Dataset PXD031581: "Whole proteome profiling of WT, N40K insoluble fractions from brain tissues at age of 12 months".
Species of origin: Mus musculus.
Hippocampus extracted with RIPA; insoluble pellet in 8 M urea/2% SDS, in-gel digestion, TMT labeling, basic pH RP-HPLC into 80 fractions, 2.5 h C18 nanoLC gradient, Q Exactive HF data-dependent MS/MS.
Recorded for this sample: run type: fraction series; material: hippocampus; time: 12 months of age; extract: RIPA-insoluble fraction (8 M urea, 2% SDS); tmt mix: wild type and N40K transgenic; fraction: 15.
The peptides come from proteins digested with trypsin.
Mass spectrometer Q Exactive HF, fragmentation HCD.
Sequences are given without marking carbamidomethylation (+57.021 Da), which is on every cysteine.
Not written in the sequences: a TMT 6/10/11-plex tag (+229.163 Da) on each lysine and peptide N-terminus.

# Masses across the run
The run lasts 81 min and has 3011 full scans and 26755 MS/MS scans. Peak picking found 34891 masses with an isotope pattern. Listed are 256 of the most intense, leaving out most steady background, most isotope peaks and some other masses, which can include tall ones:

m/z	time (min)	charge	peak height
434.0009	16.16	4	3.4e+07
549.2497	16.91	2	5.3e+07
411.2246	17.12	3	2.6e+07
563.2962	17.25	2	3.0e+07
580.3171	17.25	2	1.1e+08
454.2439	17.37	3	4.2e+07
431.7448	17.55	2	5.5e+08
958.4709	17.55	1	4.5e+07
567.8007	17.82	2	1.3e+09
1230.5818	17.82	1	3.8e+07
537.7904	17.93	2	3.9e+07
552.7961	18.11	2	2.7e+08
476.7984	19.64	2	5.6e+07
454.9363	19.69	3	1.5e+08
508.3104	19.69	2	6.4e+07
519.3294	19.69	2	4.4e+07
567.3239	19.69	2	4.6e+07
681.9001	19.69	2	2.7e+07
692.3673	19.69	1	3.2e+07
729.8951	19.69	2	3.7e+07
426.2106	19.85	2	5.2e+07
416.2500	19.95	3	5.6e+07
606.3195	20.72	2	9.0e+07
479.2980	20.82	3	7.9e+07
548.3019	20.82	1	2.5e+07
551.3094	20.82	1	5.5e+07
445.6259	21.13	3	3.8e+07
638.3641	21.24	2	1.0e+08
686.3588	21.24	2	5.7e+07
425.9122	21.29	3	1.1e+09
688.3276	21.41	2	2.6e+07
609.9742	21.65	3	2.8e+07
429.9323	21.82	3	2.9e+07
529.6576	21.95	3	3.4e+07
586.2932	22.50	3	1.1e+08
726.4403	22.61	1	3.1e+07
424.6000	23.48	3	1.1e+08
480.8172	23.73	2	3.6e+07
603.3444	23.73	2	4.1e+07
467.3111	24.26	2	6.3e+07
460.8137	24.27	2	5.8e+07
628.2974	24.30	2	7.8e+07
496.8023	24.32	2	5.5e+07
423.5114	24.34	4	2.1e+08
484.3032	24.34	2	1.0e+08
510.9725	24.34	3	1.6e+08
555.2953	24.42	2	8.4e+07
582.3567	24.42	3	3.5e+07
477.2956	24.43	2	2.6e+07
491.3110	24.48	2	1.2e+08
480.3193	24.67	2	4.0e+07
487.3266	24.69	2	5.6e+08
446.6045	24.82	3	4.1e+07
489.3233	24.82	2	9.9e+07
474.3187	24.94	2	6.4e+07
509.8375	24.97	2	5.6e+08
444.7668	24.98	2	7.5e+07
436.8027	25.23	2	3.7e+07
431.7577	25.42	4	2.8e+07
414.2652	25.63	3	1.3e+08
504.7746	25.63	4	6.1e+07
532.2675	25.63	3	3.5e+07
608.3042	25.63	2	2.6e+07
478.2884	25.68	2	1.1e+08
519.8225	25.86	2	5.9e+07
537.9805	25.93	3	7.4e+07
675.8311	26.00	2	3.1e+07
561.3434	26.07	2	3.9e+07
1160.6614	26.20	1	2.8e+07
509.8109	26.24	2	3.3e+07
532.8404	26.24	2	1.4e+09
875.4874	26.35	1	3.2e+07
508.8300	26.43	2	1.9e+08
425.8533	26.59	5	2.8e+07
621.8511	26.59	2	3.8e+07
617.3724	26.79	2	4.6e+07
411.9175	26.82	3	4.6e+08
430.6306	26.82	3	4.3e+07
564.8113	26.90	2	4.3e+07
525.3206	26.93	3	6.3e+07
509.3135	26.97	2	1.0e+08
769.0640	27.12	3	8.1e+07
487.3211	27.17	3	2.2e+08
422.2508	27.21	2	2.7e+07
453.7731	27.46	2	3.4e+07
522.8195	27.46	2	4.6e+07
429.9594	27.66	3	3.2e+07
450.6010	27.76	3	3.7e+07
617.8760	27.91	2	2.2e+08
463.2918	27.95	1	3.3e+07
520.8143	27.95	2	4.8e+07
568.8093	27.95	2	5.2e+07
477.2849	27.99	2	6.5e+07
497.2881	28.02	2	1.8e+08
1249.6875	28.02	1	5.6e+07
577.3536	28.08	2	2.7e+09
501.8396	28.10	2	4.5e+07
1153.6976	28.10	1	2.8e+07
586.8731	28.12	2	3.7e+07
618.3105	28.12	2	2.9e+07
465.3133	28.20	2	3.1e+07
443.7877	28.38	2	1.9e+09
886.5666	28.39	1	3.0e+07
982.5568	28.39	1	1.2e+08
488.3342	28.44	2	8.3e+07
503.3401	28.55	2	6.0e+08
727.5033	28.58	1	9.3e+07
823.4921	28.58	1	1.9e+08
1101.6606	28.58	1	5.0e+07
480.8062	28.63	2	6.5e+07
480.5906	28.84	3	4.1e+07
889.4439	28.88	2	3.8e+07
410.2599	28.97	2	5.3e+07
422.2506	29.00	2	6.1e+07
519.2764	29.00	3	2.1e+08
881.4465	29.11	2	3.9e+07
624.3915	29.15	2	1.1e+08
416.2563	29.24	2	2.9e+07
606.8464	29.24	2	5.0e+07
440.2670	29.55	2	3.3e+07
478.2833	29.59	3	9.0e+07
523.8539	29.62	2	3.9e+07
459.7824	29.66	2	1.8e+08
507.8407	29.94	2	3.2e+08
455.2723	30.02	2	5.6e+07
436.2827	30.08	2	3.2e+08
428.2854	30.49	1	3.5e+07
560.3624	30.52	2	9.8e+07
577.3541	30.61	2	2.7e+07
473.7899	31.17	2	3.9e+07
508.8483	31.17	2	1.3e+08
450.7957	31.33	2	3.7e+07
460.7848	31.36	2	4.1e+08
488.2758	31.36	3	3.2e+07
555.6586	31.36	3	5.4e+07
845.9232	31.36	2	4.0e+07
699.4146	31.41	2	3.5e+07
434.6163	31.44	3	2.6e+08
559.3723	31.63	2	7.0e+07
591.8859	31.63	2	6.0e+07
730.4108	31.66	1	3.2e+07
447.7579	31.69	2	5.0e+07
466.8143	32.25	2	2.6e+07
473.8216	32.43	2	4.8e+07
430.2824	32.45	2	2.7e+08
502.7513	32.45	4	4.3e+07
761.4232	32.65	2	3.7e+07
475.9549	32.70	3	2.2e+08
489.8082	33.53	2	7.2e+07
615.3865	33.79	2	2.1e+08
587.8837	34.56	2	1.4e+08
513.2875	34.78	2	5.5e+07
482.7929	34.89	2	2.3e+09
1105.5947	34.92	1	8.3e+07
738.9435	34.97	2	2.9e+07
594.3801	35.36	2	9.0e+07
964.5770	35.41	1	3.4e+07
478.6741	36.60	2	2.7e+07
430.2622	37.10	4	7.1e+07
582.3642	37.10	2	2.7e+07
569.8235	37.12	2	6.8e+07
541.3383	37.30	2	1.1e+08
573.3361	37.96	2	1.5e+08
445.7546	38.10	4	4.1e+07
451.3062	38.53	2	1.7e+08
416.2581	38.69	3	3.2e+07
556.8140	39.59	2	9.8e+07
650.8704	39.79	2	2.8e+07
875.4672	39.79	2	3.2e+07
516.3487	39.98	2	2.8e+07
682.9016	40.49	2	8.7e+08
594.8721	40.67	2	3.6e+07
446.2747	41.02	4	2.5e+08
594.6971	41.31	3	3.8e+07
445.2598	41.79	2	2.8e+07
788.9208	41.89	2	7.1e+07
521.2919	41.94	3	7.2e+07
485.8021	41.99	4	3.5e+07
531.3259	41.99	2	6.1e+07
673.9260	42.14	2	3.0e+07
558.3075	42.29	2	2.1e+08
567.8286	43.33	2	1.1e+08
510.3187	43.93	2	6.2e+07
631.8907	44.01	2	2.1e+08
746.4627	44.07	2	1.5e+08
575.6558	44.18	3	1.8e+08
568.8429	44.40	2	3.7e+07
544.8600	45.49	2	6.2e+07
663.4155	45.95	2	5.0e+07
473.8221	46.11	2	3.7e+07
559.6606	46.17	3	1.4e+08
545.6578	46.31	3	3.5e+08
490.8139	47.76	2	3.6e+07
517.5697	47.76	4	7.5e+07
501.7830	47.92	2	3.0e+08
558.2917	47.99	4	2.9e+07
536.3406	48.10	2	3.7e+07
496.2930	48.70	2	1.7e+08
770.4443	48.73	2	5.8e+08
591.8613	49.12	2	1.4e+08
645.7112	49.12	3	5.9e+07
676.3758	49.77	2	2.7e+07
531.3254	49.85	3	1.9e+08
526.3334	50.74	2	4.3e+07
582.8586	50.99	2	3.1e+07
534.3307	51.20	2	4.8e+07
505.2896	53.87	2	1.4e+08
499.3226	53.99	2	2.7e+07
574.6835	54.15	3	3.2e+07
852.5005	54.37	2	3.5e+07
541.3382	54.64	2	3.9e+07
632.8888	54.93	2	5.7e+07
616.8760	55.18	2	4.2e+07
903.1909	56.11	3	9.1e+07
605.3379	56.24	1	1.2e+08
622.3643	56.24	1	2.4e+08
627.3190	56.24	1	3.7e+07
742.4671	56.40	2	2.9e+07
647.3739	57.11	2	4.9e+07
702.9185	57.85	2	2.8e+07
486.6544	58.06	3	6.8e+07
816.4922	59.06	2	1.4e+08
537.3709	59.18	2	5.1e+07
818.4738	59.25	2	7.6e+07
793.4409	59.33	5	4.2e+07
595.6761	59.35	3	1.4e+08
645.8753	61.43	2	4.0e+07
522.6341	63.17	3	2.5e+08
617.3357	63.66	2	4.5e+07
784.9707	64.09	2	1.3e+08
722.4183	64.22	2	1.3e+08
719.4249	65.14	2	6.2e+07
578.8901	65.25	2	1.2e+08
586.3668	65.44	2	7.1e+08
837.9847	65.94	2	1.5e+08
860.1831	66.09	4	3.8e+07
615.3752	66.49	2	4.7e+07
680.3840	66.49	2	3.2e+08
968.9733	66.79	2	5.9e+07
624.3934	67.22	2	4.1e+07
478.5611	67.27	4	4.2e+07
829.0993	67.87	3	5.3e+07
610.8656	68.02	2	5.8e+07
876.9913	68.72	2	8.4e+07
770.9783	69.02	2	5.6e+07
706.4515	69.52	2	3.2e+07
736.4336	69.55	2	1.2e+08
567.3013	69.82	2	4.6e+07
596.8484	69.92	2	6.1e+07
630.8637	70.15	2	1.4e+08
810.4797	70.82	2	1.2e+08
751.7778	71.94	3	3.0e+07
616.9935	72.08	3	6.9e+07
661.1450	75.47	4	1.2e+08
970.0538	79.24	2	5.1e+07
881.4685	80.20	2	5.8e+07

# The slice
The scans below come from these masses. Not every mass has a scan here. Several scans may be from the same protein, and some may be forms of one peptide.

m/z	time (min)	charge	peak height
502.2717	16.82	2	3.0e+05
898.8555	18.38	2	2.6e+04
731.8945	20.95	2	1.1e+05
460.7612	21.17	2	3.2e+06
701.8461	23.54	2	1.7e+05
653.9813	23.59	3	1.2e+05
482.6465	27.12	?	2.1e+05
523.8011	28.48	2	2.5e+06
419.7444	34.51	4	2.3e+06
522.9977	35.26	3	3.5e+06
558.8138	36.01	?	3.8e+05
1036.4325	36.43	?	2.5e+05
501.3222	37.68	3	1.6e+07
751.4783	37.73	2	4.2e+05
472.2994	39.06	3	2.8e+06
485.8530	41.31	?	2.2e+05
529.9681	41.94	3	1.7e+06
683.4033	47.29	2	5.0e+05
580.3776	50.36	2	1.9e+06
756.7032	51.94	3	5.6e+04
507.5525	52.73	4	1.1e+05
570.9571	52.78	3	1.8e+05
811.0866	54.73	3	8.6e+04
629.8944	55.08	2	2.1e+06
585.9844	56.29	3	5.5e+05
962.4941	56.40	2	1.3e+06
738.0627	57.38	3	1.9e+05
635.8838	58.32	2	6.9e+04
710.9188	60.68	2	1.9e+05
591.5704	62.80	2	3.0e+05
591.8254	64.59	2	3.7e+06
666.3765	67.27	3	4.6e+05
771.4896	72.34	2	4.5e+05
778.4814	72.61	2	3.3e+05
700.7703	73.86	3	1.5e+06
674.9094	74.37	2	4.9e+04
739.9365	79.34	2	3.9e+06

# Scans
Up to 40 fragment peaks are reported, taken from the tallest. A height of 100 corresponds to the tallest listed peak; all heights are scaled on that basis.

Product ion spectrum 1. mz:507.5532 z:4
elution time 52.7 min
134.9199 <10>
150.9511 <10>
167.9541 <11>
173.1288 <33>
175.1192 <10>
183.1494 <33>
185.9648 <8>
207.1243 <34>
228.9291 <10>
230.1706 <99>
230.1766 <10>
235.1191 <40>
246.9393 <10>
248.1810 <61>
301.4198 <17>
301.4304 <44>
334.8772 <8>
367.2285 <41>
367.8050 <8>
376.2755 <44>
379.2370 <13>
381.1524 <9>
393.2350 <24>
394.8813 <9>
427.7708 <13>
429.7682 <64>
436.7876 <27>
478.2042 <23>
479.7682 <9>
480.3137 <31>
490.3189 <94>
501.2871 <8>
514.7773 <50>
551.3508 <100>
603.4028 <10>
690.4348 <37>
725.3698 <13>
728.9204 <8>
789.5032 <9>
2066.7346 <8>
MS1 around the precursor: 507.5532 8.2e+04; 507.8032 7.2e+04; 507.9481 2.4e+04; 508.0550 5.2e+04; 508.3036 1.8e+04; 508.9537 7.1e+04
Ions assigned:
376.2755: y1
490.3189: y2
603.4028: y3
690.4348: y4
789.5032: y5
367.2285: b1
480.3137: b2
551.3508: b3
393.2350: b5++
514.7773: b7++
381.1524: HEN internal
478.2042: PHEN internal
230.1706: cleaved tag
Interpretation: HLAPHENPIVSLNK
Reliability: 99%
Protein: Ras association domain-containing protein 8 (Rassf8, Q8CJ96)

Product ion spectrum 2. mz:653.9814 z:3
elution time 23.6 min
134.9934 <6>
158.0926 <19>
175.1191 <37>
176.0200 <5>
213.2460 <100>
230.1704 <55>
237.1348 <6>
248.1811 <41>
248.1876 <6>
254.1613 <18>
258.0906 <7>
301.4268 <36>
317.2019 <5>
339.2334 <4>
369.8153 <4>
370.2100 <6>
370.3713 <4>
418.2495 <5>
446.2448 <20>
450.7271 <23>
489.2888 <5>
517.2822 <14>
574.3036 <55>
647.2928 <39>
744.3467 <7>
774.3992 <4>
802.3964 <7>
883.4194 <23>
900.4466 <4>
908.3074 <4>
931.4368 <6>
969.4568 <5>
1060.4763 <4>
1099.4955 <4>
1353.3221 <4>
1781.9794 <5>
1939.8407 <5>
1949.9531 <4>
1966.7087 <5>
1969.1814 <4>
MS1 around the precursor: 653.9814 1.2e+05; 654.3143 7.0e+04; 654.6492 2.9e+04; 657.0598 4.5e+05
Ions assigned:
175.1191: y1
647.2928: y6
900.4466: y8
450.7271: y8++
317.2019: b1
446.2448: b2
517.2822: b3
574.3036: b4
802.3964: b6
931.4368: b7
1060.4763: b8
158.0926: y1-NH3
883.4194: y8-NH3
418.2495: a2
489.2888: a3
774.3992: a6
254.1613: PR internal
258.0906: PC internal
230.1704: cleaved tag
Interpretation: SEAGPMEEPRPCSAGR
Reliability: 99%
Protein: Inhibitory synaptic factor 2A (Insyn2a, Q3USH1)

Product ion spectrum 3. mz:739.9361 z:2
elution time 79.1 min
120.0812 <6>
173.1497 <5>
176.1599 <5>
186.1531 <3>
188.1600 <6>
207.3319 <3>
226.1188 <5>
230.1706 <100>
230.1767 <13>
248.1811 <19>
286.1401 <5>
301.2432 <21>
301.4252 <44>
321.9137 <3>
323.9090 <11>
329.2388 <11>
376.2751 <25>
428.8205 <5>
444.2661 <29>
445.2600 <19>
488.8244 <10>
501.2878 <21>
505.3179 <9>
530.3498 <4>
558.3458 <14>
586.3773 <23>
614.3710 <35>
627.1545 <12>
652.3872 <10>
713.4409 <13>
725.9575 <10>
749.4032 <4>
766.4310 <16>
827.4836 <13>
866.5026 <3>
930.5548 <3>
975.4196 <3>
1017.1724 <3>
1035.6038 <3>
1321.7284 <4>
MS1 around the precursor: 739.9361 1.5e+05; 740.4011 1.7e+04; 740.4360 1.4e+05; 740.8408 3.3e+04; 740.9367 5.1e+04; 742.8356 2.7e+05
Ions assigned:
376.2751: y1
505.3179: y2
652.3872: y3
766.4310: y4
1035.6038: y7
329.2388: b1
444.2661: b2
501.2878: b3
614.3710: b4
713.4409: b5
827.4836: b6
749.4032: y4-NH3
301.2432: a1
586.3773: a4
286.1401: DGL internal
120.0812: Imm-F
230.1706: cleaved tag
Interpretation: VDGLVNFEK
Reliability: 99%
Protein: Rap guanine nucleotide exchange factor 2 (Rapgef2, Q8CHG7)

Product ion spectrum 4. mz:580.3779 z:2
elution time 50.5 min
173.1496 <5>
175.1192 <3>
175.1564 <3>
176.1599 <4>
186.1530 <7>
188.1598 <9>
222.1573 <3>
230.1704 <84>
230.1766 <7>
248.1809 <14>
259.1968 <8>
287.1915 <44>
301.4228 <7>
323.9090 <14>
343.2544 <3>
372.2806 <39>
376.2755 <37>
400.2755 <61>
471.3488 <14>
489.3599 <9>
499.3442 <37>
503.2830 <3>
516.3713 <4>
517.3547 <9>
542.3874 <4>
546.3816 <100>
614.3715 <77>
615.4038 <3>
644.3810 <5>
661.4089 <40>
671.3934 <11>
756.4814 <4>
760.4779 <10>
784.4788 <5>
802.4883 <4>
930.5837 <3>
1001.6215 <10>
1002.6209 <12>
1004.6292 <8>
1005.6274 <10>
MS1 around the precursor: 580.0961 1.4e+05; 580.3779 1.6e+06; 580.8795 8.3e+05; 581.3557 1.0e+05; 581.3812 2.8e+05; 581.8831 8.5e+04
Ions assigned:
376.2755: y1
546.3816: y3
661.4089: y4
760.4779: y5
343.2544: b1
400.2755: b2
499.3442: b3
614.3715: b4
784.4788: b6
644.3810: y4-NH3
372.2806: a2
471.3488: a3
756.4814: a6
230.1704: cleaved tag
Interpretation: LGVDIGK
Reliability: 55%
Could also be: something else (45%)

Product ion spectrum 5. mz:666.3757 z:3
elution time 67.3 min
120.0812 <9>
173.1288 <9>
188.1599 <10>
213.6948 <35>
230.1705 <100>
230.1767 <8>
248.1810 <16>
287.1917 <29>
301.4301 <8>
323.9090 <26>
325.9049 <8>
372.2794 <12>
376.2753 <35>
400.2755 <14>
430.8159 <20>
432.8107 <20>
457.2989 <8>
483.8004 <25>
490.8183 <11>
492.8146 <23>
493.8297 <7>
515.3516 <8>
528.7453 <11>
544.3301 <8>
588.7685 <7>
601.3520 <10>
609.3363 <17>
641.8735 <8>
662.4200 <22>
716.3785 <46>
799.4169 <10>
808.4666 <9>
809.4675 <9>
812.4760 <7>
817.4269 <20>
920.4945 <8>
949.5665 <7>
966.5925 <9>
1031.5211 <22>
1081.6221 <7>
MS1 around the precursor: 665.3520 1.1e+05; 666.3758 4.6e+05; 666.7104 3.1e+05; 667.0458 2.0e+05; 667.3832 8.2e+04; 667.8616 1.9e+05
Ions assigned:
376.2753: y1
966.5925: y6
483.8004: y6++
1081.6221: y7
799.4169: y13++
287.1917: b1
400.2755: b2
457.2989: b3
544.3301: b4
601.3520: b5
716.3785: b6
817.4269: b7
1031.5211: b9
515.3516: y2-NH3
662.4200: y3-NH3
949.5665: y6-NH3
372.2794: a2
120.0812: Imm-F
230.1705: cleaved tag
Interpretation: GLGSGDTVDSSIFRK
Reliability: 99%
Protein: Signal-induced proliferation-associated 1-like protein 3 (Sipa1l3, G3X9J0)

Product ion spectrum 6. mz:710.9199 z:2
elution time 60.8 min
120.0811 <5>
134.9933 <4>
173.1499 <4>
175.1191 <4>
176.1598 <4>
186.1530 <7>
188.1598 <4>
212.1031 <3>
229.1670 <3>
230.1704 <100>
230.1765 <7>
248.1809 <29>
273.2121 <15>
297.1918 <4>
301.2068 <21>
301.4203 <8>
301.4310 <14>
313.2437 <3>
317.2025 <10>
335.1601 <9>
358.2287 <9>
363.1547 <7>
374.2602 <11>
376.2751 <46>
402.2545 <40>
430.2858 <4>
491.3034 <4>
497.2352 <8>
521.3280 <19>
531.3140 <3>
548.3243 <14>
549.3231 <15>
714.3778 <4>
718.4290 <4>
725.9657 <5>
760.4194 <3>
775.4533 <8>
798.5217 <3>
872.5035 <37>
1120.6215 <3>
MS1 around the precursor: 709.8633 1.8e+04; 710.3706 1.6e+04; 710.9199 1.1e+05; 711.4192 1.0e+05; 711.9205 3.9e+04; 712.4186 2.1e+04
Ions assigned:
376.2751: y1
491.3034: y2
548.3243: y3
718.4290: y5
775.4533: y6
872.5035: y7
1120.6215: y9
301.2068: b1
402.2545: b2
549.3231: b3
760.4194: b6
531.3140: b3-H2O
273.2121: a1
374.2602: a2
521.3280: a3
212.1031: PGG internal
497.2352: PGGLGD internal
120.0811: Imm-F
230.1704: cleaved tag
Interpretation: ATFPGGLGDK
Reliability: 90%
Protein: Transient receptor potential cation channel subfamily M member 3 (Trpm3, J9SQF3)

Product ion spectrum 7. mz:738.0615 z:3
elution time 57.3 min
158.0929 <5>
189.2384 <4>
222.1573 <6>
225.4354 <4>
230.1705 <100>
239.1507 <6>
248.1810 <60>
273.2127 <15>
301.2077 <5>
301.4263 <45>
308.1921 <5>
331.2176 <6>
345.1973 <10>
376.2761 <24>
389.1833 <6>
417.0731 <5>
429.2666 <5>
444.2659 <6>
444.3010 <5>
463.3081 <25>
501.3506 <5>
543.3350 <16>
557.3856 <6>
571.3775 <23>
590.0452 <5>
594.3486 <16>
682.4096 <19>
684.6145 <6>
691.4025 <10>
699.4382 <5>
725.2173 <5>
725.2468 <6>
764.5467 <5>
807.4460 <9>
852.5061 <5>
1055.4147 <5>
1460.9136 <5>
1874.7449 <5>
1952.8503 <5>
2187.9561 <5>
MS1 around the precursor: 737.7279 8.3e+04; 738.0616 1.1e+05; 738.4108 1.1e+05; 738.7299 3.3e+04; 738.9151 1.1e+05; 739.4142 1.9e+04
Ions assigned:
376.2761: y1
463.3081: y2
594.3486: y3
691.4025: y4
345.1973: b1
444.2659: b2
543.3350: b3
699.4382: b4
682.4096: b4-NH3
389.1833: PYQ internal
230.1705: cleaved tag
Interpretation: DVVRPYQTMSNPMSK picked at isotope +1
Reliability: 95%
Protein: Transient receptor potential cation channel subfamily M member 3 (Trpm3, J9SQF3)

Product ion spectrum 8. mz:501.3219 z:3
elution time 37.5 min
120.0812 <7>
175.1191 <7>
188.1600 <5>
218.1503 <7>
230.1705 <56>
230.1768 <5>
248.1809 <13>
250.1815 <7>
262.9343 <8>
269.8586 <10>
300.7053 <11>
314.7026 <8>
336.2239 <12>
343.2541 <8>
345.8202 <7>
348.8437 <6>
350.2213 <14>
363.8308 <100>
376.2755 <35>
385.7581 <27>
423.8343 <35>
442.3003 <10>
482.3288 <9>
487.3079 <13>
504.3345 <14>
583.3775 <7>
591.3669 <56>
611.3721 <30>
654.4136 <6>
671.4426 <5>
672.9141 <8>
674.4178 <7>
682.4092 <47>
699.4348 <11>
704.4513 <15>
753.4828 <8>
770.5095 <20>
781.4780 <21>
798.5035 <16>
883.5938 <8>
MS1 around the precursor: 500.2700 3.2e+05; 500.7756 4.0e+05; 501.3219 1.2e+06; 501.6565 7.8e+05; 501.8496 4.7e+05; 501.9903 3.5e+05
Ions assigned:
376.2755: y1
504.3345: y2
591.3669: y3
704.4513: y4
343.2541: b1
250.1815: b2++
314.7026: b3++
699.4348: b4
350.2213: b4++
798.5035: b5
487.3079: y2-NH3
482.3288: b2-NH3
611.3721: b3-NH3
682.4092: b4-NH3
781.4780: b5-NH3
671.4426: a4
770.5095: a5
230.1705: cleaved tag
Interpretation: IREAVISQK
Reliability: 99%
Protein: cGMP-dependent 3',5'-cyclic phosphodiesterase (Pde2a, Q922S4)

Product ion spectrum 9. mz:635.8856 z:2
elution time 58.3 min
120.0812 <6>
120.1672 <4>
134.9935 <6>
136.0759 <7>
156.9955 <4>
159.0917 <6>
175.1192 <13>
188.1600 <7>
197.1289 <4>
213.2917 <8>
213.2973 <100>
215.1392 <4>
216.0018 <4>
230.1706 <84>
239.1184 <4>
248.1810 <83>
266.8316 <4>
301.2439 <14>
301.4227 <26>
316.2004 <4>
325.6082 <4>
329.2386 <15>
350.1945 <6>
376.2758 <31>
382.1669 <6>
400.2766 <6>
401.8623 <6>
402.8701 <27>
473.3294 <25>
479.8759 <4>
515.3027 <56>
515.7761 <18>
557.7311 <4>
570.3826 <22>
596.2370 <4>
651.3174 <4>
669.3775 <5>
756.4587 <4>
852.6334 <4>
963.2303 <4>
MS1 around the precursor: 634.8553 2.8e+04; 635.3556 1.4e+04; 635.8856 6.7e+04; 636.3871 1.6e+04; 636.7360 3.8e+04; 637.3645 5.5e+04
Ions assigned:
376.2758: y1
473.3294: y2
570.3826: y3
756.4587: y4
329.2386: b1
400.2766: b2
515.3027: b3
301.2439: a1
159.0917: Imm-W
230.1706: cleaved tag
Interpretation: VADWPPK
Reliability: 90%
Protein: Signal-induced proliferation-associated 1-like protein 3 (Sipa1l3, G3X9J0)

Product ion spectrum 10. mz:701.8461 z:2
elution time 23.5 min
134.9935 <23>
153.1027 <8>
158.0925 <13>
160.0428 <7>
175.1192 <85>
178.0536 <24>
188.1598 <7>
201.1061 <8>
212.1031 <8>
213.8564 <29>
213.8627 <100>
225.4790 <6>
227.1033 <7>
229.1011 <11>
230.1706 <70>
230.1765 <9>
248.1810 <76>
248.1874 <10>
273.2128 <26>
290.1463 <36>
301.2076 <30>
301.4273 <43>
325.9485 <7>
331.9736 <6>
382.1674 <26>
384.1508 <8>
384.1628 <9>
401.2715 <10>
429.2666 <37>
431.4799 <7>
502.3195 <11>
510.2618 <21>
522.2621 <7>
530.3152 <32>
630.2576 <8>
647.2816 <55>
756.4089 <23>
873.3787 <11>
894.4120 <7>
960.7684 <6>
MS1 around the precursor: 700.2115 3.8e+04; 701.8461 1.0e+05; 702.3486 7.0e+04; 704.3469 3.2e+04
Ions assigned:
175.1192: y1
290.1463: y2
647.2816: y5
873.3787: y7
301.2076: b1
429.2666: b2
530.3152: b3
756.4089: b5
158.0925: y1-NH3
630.2576: y5-NH3
273.2128: a1
401.2715: a2
502.3195: a3
201.1061: PM-CO internal
227.1033: PE internal
229.1011: PM internal
230.1706: cleaved tag
Interpretation: AQTPEPMEDR
Reliability: 99%
Protein: Coiled-coil domain-containing protein 9B (Ccdc9b, A3KGF9)

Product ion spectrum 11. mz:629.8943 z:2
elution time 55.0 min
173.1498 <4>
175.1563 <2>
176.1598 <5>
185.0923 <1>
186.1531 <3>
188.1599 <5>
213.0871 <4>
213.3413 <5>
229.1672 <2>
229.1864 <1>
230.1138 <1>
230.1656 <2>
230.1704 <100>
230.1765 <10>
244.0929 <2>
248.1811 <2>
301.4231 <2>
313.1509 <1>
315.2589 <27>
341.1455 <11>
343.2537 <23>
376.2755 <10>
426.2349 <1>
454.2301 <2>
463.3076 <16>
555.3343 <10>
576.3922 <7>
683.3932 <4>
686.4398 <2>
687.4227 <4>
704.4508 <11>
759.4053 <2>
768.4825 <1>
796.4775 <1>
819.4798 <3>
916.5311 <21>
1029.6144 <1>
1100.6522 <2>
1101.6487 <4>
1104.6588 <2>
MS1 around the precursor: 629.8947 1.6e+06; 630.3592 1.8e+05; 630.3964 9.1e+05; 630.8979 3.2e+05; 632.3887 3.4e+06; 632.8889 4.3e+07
Ions assigned:
376.2755: y1
463.3076: y2
576.3922: y3
704.4508: y4
819.4798: y5
916.5311: y6
343.2537: b1
555.3343: b3
683.3932: b4
796.4775: b5
686.4398: y4-H2O
687.4227: y4-NH3
315.2589: a1
768.4825: a5
185.0923: PD-CO internal
213.0871: PD internal
244.0929: DQ internal
341.1455: PDQ internal
454.2301: PDQL internal
230.1704: cleaved tag
Interpretation: LPDQLSK
Reliability: 99%
Protein: Rap guanine nucleotide exchange factor 2 (Rapgef2, Q8CHG7)

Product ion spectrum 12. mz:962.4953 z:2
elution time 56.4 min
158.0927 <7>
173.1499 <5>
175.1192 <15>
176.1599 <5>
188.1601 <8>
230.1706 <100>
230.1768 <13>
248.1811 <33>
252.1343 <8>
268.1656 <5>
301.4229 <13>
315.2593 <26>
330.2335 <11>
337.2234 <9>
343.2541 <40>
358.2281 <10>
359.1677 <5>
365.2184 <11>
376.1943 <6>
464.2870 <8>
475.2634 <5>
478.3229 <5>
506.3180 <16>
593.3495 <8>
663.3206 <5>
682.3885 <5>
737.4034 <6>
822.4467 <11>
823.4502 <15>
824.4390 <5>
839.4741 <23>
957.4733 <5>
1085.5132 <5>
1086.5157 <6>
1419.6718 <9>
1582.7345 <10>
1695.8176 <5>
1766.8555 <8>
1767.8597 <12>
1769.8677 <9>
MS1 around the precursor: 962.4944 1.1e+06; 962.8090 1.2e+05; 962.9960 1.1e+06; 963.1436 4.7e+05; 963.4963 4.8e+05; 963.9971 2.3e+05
Ions assigned:
175.1192: y1
376.1943: y4
475.2634: y5
839.4741: y9
343.2541: b1
506.3180: b2
593.3495: b3
737.4034: b5
824.4390: b6
1085.5132: b8
158.0927: y1-NH3
359.1677: y4-NH3
822.4467: y9-NH3
315.2593: a1
478.3229: a2
252.1343: PPG internal
268.1656: PGL internal
365.2184: PPGL internal
464.2870: PPGLV internal
230.1706: cleaved tag
1086.5157: b8 iso1
Interpretation: LYSSGSCTPPGLVGGSR
Reliability: 99%
Protein: Signal-induced proliferation-associated 1-like protein 3 (Sipa1l3, G3X9J0)

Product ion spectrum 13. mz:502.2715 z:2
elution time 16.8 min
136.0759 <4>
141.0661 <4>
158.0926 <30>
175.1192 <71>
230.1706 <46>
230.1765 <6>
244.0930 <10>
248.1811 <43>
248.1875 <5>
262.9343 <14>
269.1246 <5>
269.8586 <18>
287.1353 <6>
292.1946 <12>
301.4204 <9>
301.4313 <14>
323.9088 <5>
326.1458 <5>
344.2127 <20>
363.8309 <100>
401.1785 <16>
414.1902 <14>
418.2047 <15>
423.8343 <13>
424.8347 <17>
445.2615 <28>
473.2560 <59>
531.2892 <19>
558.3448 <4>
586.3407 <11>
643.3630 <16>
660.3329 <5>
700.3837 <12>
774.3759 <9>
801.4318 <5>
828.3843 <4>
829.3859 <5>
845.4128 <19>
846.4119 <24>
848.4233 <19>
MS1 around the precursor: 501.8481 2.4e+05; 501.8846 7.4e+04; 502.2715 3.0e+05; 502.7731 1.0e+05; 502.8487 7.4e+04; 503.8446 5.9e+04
Ions assigned:
175.1192: y1
418.2047: y4
531.2892: y5
660.3329: y6
344.2127: b1
473.2560: b2
586.3407: b3
643.3630: b4
700.3837: b5
158.0926: y1-NH3
287.1353: y2-NH3
401.1785: y4-NH3
445.2615: a2
558.3448: a3
244.0930: GGE internal
230.1706: cleaved tag
Interpretation: NEIGGER
Reliability: 99%
Protein: Signal-induced proliferation-associated 1-like protein 3 (Sipa1l3, G3X9J0)

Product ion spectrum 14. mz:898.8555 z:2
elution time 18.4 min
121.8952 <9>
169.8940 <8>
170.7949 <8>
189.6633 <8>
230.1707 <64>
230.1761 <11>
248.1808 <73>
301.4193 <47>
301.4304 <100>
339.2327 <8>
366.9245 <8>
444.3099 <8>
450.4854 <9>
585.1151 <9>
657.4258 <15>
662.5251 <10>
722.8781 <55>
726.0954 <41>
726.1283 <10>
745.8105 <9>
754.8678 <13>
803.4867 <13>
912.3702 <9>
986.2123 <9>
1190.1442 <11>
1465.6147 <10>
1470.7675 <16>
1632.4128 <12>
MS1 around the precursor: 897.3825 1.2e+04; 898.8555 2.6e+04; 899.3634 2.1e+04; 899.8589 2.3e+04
Ions assigned: nothing assigned
Interpretation: no reliable match

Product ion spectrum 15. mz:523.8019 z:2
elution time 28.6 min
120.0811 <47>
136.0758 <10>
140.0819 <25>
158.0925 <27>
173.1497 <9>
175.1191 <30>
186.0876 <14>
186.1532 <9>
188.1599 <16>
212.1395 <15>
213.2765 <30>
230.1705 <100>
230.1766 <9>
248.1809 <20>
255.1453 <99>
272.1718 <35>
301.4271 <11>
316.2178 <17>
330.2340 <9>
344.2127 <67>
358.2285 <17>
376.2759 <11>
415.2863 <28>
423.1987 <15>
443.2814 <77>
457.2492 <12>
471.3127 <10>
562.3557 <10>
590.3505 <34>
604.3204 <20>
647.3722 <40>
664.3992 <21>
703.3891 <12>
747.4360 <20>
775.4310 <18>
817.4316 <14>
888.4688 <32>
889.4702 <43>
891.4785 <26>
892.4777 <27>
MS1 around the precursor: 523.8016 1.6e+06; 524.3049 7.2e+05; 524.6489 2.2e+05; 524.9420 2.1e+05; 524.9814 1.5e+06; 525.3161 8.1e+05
Ions assigned:
175.1191: y1
272.1718: y2
457.2492: y4
604.3204: y5
703.3891: y6
344.2127: b1
443.2814: b2
590.3505: b3
647.3722: b4
775.4310: b5
158.0925: y1-NH3
255.1453: y2-NH3
316.2178: a1
415.2863: a2
562.3557: a3
747.4360: a5
186.0876: GQ internal
120.0811: Imm-F
230.1705: cleaved tag
Interpretation: NVFGQPR
Reliability: 99%
Protein: Signal-induced proliferation-associated 1-like protein 3 (Sipa1l3, G3X9J0)

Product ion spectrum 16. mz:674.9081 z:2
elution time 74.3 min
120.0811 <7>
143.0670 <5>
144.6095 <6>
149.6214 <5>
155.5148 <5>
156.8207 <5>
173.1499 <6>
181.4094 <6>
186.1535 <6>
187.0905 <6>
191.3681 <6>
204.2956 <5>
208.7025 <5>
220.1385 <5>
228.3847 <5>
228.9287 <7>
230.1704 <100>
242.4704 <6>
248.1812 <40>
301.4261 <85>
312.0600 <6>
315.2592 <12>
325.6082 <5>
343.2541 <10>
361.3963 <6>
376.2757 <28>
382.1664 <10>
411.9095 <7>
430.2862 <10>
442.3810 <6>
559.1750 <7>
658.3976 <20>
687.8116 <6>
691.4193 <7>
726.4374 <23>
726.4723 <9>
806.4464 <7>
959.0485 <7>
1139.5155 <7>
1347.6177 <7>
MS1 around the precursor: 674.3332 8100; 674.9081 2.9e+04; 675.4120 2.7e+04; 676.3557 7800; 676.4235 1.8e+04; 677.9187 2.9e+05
Ions assigned:
376.2757: y1
691.4193: y4
806.4464: y5
343.2541: b1
430.2862: b2
658.3976: b4
315.2592: a1
230.1704: cleaved tag
Interpretation: LSIDLSDK
Reliability: 99%
Protein: Protein unc-13 homolog C (Unc13c, Q8K0T7)

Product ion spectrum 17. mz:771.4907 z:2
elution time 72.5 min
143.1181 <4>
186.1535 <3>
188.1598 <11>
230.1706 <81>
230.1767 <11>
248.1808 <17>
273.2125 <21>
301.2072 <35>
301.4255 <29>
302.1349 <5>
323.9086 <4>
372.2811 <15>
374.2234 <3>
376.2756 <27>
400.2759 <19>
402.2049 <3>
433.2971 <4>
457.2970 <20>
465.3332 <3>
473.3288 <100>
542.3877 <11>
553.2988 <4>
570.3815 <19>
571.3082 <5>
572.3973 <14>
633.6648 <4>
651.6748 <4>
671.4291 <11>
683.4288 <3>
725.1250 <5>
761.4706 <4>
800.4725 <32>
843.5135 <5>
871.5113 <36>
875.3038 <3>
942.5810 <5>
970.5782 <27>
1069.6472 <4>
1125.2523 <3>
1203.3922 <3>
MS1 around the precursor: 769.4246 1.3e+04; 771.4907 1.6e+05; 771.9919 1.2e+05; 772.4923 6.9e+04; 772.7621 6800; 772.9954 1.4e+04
Ions assigned:
376.2756: y1
473.3288: y2
572.3973: y3
301.2072: b1
400.2759: b2
457.2970: b3
570.3815: b4
671.4291: b5
800.4725: b6
871.5113: b7
970.5782: b8
1069.6472: b9
273.2125: a1
372.2811: a2
542.3877: a4
843.5135: a7
942.5810: a8
302.1349: TEA internal
230.1706: cleaved tag
Interpretation: AVGLTEAVVPK
Reliability: 99%
Protein: RIKEN cDNA 4933427D14 gene (4933427D14Rik, A0A0N4SUT6)

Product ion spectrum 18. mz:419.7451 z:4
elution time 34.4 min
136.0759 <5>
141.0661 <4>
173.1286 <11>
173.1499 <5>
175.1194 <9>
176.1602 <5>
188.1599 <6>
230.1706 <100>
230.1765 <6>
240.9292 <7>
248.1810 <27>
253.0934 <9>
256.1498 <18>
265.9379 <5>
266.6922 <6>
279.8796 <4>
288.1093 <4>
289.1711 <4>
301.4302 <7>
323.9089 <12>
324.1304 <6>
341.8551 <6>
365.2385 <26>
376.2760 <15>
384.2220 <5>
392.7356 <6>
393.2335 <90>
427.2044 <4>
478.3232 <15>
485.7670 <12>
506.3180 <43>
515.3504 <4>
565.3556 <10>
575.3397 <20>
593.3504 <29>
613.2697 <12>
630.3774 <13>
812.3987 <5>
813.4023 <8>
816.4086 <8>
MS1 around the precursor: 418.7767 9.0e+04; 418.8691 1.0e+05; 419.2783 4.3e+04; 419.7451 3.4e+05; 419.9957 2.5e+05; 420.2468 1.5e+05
Ions assigned:
376.2760: y1
266.6922: y2++
392.7356: y4++
485.7670: y6++
393.2335: b1
506.3180: b2
593.3504: b3
515.3504: y2-NH3
630.3774: y3-NH3
384.2220: y4-NH3++
575.3397: b3-H2O
365.2385: a1
478.3232: a2
565.3556: a3
253.0934: HD internal
324.1304: GEH internal
136.0759: Imm-Y
230.1706: cleaved tag
Interpretation: YLSLGEHDRK
Reliability: 99%
Protein: MAP kinase-activating death domain protein (Madd, Q80U28)

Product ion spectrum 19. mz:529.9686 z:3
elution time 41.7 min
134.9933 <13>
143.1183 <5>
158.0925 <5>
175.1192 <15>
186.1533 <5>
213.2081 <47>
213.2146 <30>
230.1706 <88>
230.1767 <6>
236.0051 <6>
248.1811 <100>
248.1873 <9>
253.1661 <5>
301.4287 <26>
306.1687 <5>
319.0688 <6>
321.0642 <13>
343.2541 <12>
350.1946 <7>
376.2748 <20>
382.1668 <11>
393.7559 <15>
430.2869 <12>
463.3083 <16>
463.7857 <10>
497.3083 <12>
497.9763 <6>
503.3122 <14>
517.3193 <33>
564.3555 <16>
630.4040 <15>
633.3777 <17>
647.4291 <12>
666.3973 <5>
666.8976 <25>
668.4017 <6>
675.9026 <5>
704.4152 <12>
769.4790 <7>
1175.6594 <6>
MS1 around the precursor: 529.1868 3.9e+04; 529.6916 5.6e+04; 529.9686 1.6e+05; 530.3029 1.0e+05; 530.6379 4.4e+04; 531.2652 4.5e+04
Ions assigned: nothing assigned
Interpretation: no peptide assigned

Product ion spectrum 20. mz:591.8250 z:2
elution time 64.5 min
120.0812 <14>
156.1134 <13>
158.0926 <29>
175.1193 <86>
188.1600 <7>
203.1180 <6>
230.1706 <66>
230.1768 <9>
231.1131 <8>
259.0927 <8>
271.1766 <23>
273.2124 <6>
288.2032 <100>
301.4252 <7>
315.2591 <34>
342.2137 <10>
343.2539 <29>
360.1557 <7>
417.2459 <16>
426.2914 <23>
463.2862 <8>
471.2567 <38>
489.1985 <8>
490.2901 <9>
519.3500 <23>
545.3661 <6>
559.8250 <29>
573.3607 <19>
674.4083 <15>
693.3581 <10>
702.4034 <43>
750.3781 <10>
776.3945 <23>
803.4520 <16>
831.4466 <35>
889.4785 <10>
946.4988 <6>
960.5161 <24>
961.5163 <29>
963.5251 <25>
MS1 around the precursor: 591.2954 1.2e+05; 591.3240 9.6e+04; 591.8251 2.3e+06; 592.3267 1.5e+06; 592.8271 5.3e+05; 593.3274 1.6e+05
Ions assigned:
175.1193: y1
288.2032: y2
417.2459: y3
693.3581: y5
343.2539: b1
490.2901: b2
158.0926: y1-NH3
271.1766: y2-NH3
776.3945: y6-CH4SO
426.2914: b2-CH4SO
573.3607: b3-CH4SO
702.4034: b4-CH4SO
831.4466: b5-CH4SO
315.2591: a1
559.8250: prec-CH4SO++
120.0812: Imm-F
230.1706: cleaved tag
Interpretation: LM(+15.99)FEELR
Reliability: 99%
Protein: RNA-splicing ligase RtcB homolog (Rtcb, Q99LF4)

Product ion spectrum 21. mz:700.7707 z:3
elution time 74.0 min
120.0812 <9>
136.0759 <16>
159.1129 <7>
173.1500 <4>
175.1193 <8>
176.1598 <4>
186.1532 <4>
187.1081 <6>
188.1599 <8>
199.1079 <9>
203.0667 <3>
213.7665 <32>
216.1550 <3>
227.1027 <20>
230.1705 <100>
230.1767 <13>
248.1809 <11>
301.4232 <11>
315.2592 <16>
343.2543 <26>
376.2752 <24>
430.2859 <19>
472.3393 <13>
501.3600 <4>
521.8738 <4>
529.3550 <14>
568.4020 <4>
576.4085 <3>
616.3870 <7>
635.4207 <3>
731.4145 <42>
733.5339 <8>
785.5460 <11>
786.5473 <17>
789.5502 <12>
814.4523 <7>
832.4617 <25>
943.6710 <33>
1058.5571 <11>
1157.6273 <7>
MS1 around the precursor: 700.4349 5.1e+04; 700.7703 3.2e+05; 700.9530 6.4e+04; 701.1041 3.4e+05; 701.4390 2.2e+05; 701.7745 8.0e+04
Ions assigned:
376.2752: y1
733.5339: y2
943.6710: y4
472.3393: y4++
521.8738: y5++
343.2543: b1
430.2859: b2
529.3550: b3
616.3870: b4
731.4145: b5
832.4617: b6
1058.5571: b8
1157.6273: b9
814.4523: b6-H2O
315.2592: a1
501.3600: a3
159.1129: SV-CO internal
187.1081: SV internal
199.1079: TP internal
203.0667: SD internal
227.1027: PE internal
568.4020: PIK internal
230.1705: cleaved tag
Interpretation: ISVSDTPEVPIKK
Reliability: 99%
Protein: Dual specificity protein phosphatase 15 (Dusp15, Q8R4V2)

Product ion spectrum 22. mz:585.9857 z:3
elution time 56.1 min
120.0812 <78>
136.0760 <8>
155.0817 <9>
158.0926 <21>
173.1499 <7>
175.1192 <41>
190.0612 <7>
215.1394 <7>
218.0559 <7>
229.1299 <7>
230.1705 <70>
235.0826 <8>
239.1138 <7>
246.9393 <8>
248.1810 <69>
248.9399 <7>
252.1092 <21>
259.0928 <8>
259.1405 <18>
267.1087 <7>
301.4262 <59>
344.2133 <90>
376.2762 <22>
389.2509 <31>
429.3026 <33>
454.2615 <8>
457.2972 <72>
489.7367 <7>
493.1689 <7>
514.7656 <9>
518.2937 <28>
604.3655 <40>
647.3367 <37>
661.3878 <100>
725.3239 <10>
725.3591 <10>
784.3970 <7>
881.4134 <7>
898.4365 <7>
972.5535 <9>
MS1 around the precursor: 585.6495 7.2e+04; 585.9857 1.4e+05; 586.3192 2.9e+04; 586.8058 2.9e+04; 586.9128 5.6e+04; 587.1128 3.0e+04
Ions assigned: nothing assigned
Interpretation: unidentified
Some peaks fit a peptide that may have been co-isolated: NLFGPVNHEELTR, 3+, precursor 585.65. Ions: y1 175.1192, y3 389.2509, b2 457.2972, y4 518.2937, b3 604.3655, y5 647.3367, b4 661.3878, y6 784.3970, y7 898.4365

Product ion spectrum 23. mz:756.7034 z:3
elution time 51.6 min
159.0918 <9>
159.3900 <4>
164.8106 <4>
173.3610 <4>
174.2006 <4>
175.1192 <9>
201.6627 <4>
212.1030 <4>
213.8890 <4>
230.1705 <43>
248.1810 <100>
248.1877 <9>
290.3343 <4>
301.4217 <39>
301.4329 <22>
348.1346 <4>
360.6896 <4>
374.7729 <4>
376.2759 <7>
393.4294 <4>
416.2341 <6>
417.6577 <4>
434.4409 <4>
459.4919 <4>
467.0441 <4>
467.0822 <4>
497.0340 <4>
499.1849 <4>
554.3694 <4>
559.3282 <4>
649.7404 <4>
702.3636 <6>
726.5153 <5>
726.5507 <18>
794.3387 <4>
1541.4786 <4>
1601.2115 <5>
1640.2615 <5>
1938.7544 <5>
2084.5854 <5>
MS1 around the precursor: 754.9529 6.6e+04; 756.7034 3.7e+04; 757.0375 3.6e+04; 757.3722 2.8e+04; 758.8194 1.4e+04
Ions assigned: nothing assigned
Interpretation: no peptide assigned

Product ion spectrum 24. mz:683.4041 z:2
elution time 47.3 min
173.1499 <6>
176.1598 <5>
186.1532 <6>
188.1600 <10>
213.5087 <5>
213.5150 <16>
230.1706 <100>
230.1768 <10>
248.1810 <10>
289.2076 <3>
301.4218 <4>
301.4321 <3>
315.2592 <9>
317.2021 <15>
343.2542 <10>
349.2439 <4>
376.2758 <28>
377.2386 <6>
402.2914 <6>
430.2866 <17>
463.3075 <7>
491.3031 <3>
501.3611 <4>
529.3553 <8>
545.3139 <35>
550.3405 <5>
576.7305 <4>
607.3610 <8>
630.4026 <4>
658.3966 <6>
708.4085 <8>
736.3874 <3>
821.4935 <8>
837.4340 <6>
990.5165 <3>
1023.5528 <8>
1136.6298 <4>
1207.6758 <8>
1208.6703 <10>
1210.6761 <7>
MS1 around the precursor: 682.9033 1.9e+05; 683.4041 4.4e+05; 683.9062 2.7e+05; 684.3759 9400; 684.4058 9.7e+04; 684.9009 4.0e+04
Ions assigned:
376.2758: y1
463.3075: y2
550.3405: y3
607.3610: y4
708.4085: y5
821.4935: y6
1023.5528: y8
343.2542: b1
430.2866: b2
545.3139: b3
658.3966: b4
315.2592: a1
402.2914: a2
630.4026: a4
230.1706: cleaved tag
Interpretation: LSDITGSSK
Reliability: 99%
Protein: Leucine-rich repeat and fibronectin type-III domain-containing protein 2 (Lrfn2, Q80TG9)

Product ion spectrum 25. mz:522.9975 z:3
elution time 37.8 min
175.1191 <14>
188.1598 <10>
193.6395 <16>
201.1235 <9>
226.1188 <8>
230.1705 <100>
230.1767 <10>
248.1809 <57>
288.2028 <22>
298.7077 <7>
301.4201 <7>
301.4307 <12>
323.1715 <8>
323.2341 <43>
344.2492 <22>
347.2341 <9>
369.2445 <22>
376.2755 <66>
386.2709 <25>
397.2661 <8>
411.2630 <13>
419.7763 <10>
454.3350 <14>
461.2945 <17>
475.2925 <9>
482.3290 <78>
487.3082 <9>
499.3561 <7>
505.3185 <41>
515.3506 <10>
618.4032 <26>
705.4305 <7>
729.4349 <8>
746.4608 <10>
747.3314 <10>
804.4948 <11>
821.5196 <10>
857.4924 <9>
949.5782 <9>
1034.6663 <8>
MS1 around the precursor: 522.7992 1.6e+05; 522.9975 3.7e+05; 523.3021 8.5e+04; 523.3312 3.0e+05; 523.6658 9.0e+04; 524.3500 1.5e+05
Ions assigned:
376.2755: y1
505.3185: y2
618.4032: y3
746.4608: y4
386.2709: b1
193.6395: b1++
499.3561: b2
298.7077: b3++
347.2341: b4++
821.5196: b5
411.2630: b5++
949.5782: b6
475.2925: b6++
487.3082: y2-H2O
729.4349: y4-NH3
857.4924: y5-NH3
482.3290: b2-NH3
804.4948: b5-NH3
226.1188: PQ internal
323.1715: PPQ internal
230.1705: cleaved tag
Interpretation: RLPPQQIEK
Reliability: 99%
Protein: F-actin-capping protein subunit beta (Capzb, P47757)

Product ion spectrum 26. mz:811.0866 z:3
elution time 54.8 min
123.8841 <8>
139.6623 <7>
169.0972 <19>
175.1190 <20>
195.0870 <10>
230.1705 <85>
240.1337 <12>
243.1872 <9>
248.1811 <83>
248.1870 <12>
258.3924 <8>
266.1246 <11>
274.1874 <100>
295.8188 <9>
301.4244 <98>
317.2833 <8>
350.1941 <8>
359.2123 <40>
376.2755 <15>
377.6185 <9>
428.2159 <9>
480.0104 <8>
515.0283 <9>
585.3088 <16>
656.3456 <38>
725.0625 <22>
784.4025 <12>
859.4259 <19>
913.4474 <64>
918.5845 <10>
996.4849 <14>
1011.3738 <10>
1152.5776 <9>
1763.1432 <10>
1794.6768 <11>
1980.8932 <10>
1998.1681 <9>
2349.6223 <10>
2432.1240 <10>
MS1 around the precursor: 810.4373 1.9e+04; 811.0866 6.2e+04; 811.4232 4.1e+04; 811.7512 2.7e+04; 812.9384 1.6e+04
Ions assigned:
175.1190: y1
274.1874: y2
859.4259: y8
996.4849: y9
359.2123: b1
585.3088: b3
656.3456: b4
784.4025: b5
913.4474: b6
1152.5776: b9
240.1337: PAA internal
266.1246: HGA internal
230.1705: cleaved tag
Interpretation: EPEAQEPAALGIHGAVDQDVR
Reliability: 99%
Protein: RIKEN cDNA 4933427D14 gene (4933427D14Rik, A0A0N4SUT6)

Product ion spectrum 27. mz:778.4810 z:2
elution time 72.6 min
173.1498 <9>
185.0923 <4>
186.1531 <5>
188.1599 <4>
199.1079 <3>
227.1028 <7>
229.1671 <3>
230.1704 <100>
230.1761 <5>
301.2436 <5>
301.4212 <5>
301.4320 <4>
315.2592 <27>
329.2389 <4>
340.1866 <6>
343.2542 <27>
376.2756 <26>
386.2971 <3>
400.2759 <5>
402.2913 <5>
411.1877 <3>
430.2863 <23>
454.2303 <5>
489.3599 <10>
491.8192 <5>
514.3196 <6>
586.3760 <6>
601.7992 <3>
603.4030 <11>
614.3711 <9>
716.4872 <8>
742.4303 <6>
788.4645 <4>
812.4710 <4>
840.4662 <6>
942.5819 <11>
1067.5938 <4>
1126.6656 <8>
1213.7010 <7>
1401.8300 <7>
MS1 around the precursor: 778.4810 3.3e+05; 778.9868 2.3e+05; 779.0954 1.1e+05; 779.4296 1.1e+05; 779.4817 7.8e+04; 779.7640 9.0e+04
Ions assigned:
376.2756: y1
489.3599: y2
603.4030: y3
716.4872: y4
942.5819: y6
1126.6656: y8
1213.7010: y9
343.2542: b1
430.2863: b2
614.3711: b4
840.4662: b6
1067.5938: b8
586.3760: y3-NH3
315.2592: a1
402.2913: a2
812.4710: a6
185.0923: SP internal
199.1079: PE-CO internal
227.1028: PE internal
340.1866: PEL internal
411.1877: PSPE internal
454.2303: PELN internal
230.1704: cleaved tag
Interpretation: ISPSPELNLK
Reliability: 99%
Protein: Zinc finger protein 638 (Znf638, Q61464)

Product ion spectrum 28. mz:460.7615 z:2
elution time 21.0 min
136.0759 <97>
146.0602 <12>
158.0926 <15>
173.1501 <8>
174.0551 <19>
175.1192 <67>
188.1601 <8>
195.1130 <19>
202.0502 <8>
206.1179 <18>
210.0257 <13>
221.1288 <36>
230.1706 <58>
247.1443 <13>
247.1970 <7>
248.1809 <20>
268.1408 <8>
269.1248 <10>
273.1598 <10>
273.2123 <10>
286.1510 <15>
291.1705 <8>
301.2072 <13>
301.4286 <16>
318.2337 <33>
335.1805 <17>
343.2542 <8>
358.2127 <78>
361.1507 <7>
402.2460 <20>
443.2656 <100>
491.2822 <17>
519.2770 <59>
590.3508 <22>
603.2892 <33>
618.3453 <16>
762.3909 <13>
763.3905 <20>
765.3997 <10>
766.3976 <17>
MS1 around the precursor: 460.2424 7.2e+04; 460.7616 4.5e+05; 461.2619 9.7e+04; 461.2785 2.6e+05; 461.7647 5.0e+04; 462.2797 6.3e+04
Ions assigned: nothing assigned
Interpretation: no confident match

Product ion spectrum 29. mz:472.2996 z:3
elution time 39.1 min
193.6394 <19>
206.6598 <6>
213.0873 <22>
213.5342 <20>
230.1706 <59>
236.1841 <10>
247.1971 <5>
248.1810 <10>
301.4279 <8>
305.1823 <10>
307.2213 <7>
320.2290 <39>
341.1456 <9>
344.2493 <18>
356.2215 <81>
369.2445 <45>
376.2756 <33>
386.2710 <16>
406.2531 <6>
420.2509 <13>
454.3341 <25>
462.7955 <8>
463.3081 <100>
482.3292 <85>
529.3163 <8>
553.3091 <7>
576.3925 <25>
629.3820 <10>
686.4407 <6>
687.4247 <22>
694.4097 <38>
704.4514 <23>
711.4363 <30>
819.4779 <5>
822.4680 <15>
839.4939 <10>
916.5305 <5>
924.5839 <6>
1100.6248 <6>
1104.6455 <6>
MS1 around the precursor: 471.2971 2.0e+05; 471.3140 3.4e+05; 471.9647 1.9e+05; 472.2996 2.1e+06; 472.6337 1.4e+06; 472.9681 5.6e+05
Compared with scan 11, this peptide measures about 156.10 Da heavier. Recurring here: scan 11's y1, y2, y3, y4, y5 and y6. Shifted by that mass: that scan's b3 to 711.4363 (b4 here), b4 to 839.4939 (b5 here).
Ions assigned:
376.2756: y1
463.3081: y2
576.3925: y3
704.4514: y4
819.4779: y5
916.5305: y6
386.2710: b1
193.6394: b1++
711.4363: b4
356.2215: b4++
839.4939: b5
420.2509: b5++
686.4407: y4-H2O
687.4247: y4-NH3
482.3292: b2-NH3
694.4097: b4-NH3
822.4680: b5-NH3
213.0873: PD internal
341.1456: PDQ internal
230.1706: cleaved tag
Interpretation: RLPDQLSK
Reliability: 99%
Protein: Rap guanine nucleotide exchange factor 2 (Rapgef2, Q8CHG7)

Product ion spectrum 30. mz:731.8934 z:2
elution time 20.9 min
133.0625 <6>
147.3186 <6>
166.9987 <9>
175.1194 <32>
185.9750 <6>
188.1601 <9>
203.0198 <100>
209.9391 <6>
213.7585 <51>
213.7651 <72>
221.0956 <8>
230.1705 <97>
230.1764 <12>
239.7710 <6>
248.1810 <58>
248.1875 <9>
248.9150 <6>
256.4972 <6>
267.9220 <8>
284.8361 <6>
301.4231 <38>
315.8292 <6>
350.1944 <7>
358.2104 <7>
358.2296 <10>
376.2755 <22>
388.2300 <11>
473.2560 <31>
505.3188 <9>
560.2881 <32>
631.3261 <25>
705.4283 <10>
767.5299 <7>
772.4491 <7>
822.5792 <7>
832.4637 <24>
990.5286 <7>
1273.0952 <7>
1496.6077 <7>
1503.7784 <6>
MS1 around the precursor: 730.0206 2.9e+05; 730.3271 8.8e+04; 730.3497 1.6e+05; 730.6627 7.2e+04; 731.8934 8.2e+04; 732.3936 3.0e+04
Ions assigned:
376.2755: y1
505.3188: y2
832.4637: y5
990.5286: y7
358.2296: b1
473.2560: b2
560.2881: b3
631.3261: b4
230.1705: cleaved tag
Interpretation: QDSAPTEEK
Reliability: 99%
Protein: Ribosome assembly protein METTL17, mitochondrial (Mettl17, Q3U2U7)

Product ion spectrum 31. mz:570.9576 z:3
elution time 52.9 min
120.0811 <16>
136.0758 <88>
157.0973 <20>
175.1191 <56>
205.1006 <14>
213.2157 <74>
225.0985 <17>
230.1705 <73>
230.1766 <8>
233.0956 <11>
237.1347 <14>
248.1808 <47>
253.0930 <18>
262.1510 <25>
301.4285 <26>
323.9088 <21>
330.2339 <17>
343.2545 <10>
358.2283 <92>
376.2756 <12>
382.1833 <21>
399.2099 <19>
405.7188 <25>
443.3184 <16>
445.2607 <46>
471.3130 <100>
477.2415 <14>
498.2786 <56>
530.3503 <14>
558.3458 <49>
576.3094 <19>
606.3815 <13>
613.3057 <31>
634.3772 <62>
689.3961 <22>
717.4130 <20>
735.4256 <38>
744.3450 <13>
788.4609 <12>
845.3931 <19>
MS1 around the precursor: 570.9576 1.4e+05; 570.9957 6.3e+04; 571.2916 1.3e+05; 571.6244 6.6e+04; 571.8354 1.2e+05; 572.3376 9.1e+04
Ions assigned:
175.1191: y1
262.1510: y2
399.2099: y3
498.2786: y4
613.3057: y5
744.3450: y6
845.3931: y7
358.2283: b1
471.3130: b2
634.3772: b3
735.4256: b4
382.1833: y3-NH3
717.4130: b4-H2O
330.2339: a1
443.3184: a2
606.3815: a3
205.1006: TM-CO internal
225.0985: HS internal
233.0956: TM internal
237.1347: VH internal
136.0758: Imm-Y
230.1705: cleaved tag
Interpretation: QLYTMTMDVHSR
Reliability: 99%
Protein: RNA cytidine acetyltransferase (Nat10, Q8K224)

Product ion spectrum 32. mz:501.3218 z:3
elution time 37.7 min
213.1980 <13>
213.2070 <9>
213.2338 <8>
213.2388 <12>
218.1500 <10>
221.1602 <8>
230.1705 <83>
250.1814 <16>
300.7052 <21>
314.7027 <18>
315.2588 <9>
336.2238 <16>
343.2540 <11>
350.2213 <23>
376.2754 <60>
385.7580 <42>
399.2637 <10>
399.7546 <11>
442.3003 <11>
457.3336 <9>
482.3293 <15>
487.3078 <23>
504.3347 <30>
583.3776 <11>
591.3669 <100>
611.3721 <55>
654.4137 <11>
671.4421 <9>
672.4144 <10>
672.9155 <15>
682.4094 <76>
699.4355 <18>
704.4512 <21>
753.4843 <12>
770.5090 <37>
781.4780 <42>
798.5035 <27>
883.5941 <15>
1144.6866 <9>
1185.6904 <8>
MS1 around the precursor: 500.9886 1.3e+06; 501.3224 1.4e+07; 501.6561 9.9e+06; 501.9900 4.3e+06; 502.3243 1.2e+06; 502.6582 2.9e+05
The same precursor as scan 8 and at about the same time. The peaks in common include scan 8's b3++, b4, b4++, b5, y1, y2, y3 and y4.
Ions assigned:
376.2754: y1
504.3347: y2
591.3669: y3
704.4512: y4
343.2540: b1
250.1814: b2++
314.7027: b3++
699.4355: b4
350.2213: b4++
798.5035: b5
399.7546: b5++
487.3078: y2-NH3
482.3293: b2-NH3
611.3721: b3-NH3
682.4094: b4-NH3
781.4780: b5-NH3
315.2588: a1
671.4421: a4
770.5090: a5
230.1705: cleaved tag
Interpretation: IREAVISQK
Reliability: 99%
Protein: cGMP-dependent 3',5'-cyclic phosphodiesterase (Pde2a, Q922S4)

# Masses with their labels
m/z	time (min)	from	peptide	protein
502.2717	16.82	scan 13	NEIGGER	Sipa1l3
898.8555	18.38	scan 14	no label	-
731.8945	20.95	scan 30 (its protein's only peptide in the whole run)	QDSAPTEEK	Mettl17 (rests on one peptide)
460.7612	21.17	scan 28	no label	-
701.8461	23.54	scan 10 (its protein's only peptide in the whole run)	AQTPEPMEDR	Ccdc9b (rests on one peptide)
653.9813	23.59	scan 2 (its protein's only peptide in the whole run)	SEAGPMEEPRPCSAGR	Insyn2a (rests on one peptide)
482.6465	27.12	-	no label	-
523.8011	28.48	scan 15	NVFGQPR	Sipa1l3
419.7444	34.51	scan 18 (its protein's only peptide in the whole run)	YLSLGEHDRK	Madd (rests on one peptide)
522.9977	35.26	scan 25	RLPPQQIEK	Capzb
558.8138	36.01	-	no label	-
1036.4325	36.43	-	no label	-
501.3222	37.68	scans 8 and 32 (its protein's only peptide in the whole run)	IREAVISQK	Pde2a (rests on one peptide)
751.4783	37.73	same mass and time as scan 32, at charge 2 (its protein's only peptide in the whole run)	IREAVISQK	Pde2a (rests on one peptide)
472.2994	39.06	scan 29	RLPDQLSK	Rapgef2
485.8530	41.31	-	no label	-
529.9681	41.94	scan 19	no label	-
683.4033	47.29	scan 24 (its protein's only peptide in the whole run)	LSDITGSSK	Lrfn2 (rests on one peptide)
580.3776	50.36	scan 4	LGVDIGK (uncertain)	-
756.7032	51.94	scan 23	no label	-
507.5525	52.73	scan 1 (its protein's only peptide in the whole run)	HLAPHENPIVSLNK	Rassf8 (rests on one peptide)
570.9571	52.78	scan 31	QLYTMTMDVHSR	Nat10
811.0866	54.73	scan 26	EPEAQEPAALGIHGAVDQDVR	RIKEN cDNA 4933427D14 gene (A0A0N4SUT6)
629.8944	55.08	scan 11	LPDQLSK	Rapgef2
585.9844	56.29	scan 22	no label	-
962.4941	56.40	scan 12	LYSSGSCTPPGLVGGSR	Sipa1l3
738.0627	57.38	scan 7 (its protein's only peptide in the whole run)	DVVRPYQTMSNPMSK picked at isotope +1	Trpm3 (rests on one peptide)
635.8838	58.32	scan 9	VADWPPK	Sipa1l3
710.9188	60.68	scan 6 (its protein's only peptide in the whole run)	ATFPGGLGDK	Trpm3 (rests on one peptide)
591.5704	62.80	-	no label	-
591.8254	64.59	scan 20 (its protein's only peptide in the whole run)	LM(+15.99)FEELR	Rtcb (rests on one peptide)
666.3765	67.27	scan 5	GLGSGDTVDSSIFRK	Sipa1l3
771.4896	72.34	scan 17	AVGLTEAVVPK	RIKEN cDNA 4933427D14 gene (A0A0N4SUT6)
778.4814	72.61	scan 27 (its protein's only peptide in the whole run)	ISPSPELNLK	Znf638 (rests on one peptide)
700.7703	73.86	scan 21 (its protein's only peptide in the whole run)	ISVSDTPEVPIKK	Dusp15 (rests on one peptide)
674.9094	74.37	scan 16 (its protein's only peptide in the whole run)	LSIDLSDK	Unc13c (rests on one peptide)
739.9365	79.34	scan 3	VDGLVNFEK	Rapgef2

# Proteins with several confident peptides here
- Scans 3, 11 and 29: 3 peptides of Rap guanine nucleotide exchange factor 2 (Rapgef2, Q8CHG7). These scans cover residues 667-674 and 888-896 of its 1496 residues.
- Scans 5, 9, 12, 13 and 15: 5 peptides of Signal-induced proliferation-associated 1-like protein 3 (Sipa1l3, G3X9J0). These scans cover residues 77-83, 283-297, 425-431, 1374-1390 and 1479-1485 of its 1776 residues.
- Scans 6 and 7: 2 peptides of Transient receptor potential cation channel subfamily M member 3 (Trpm3, J9SQF3). These scans cover residues 267-281 and 1591-1600 of its 1732 residues.
- Scans 17 and 26: 2 peptides of RIKEN cDNA 4933427D14 gene (4933427D14Rik, A0A0N4SUT6). These scans cover residues 513-533 and 546-556 of its 962 residues.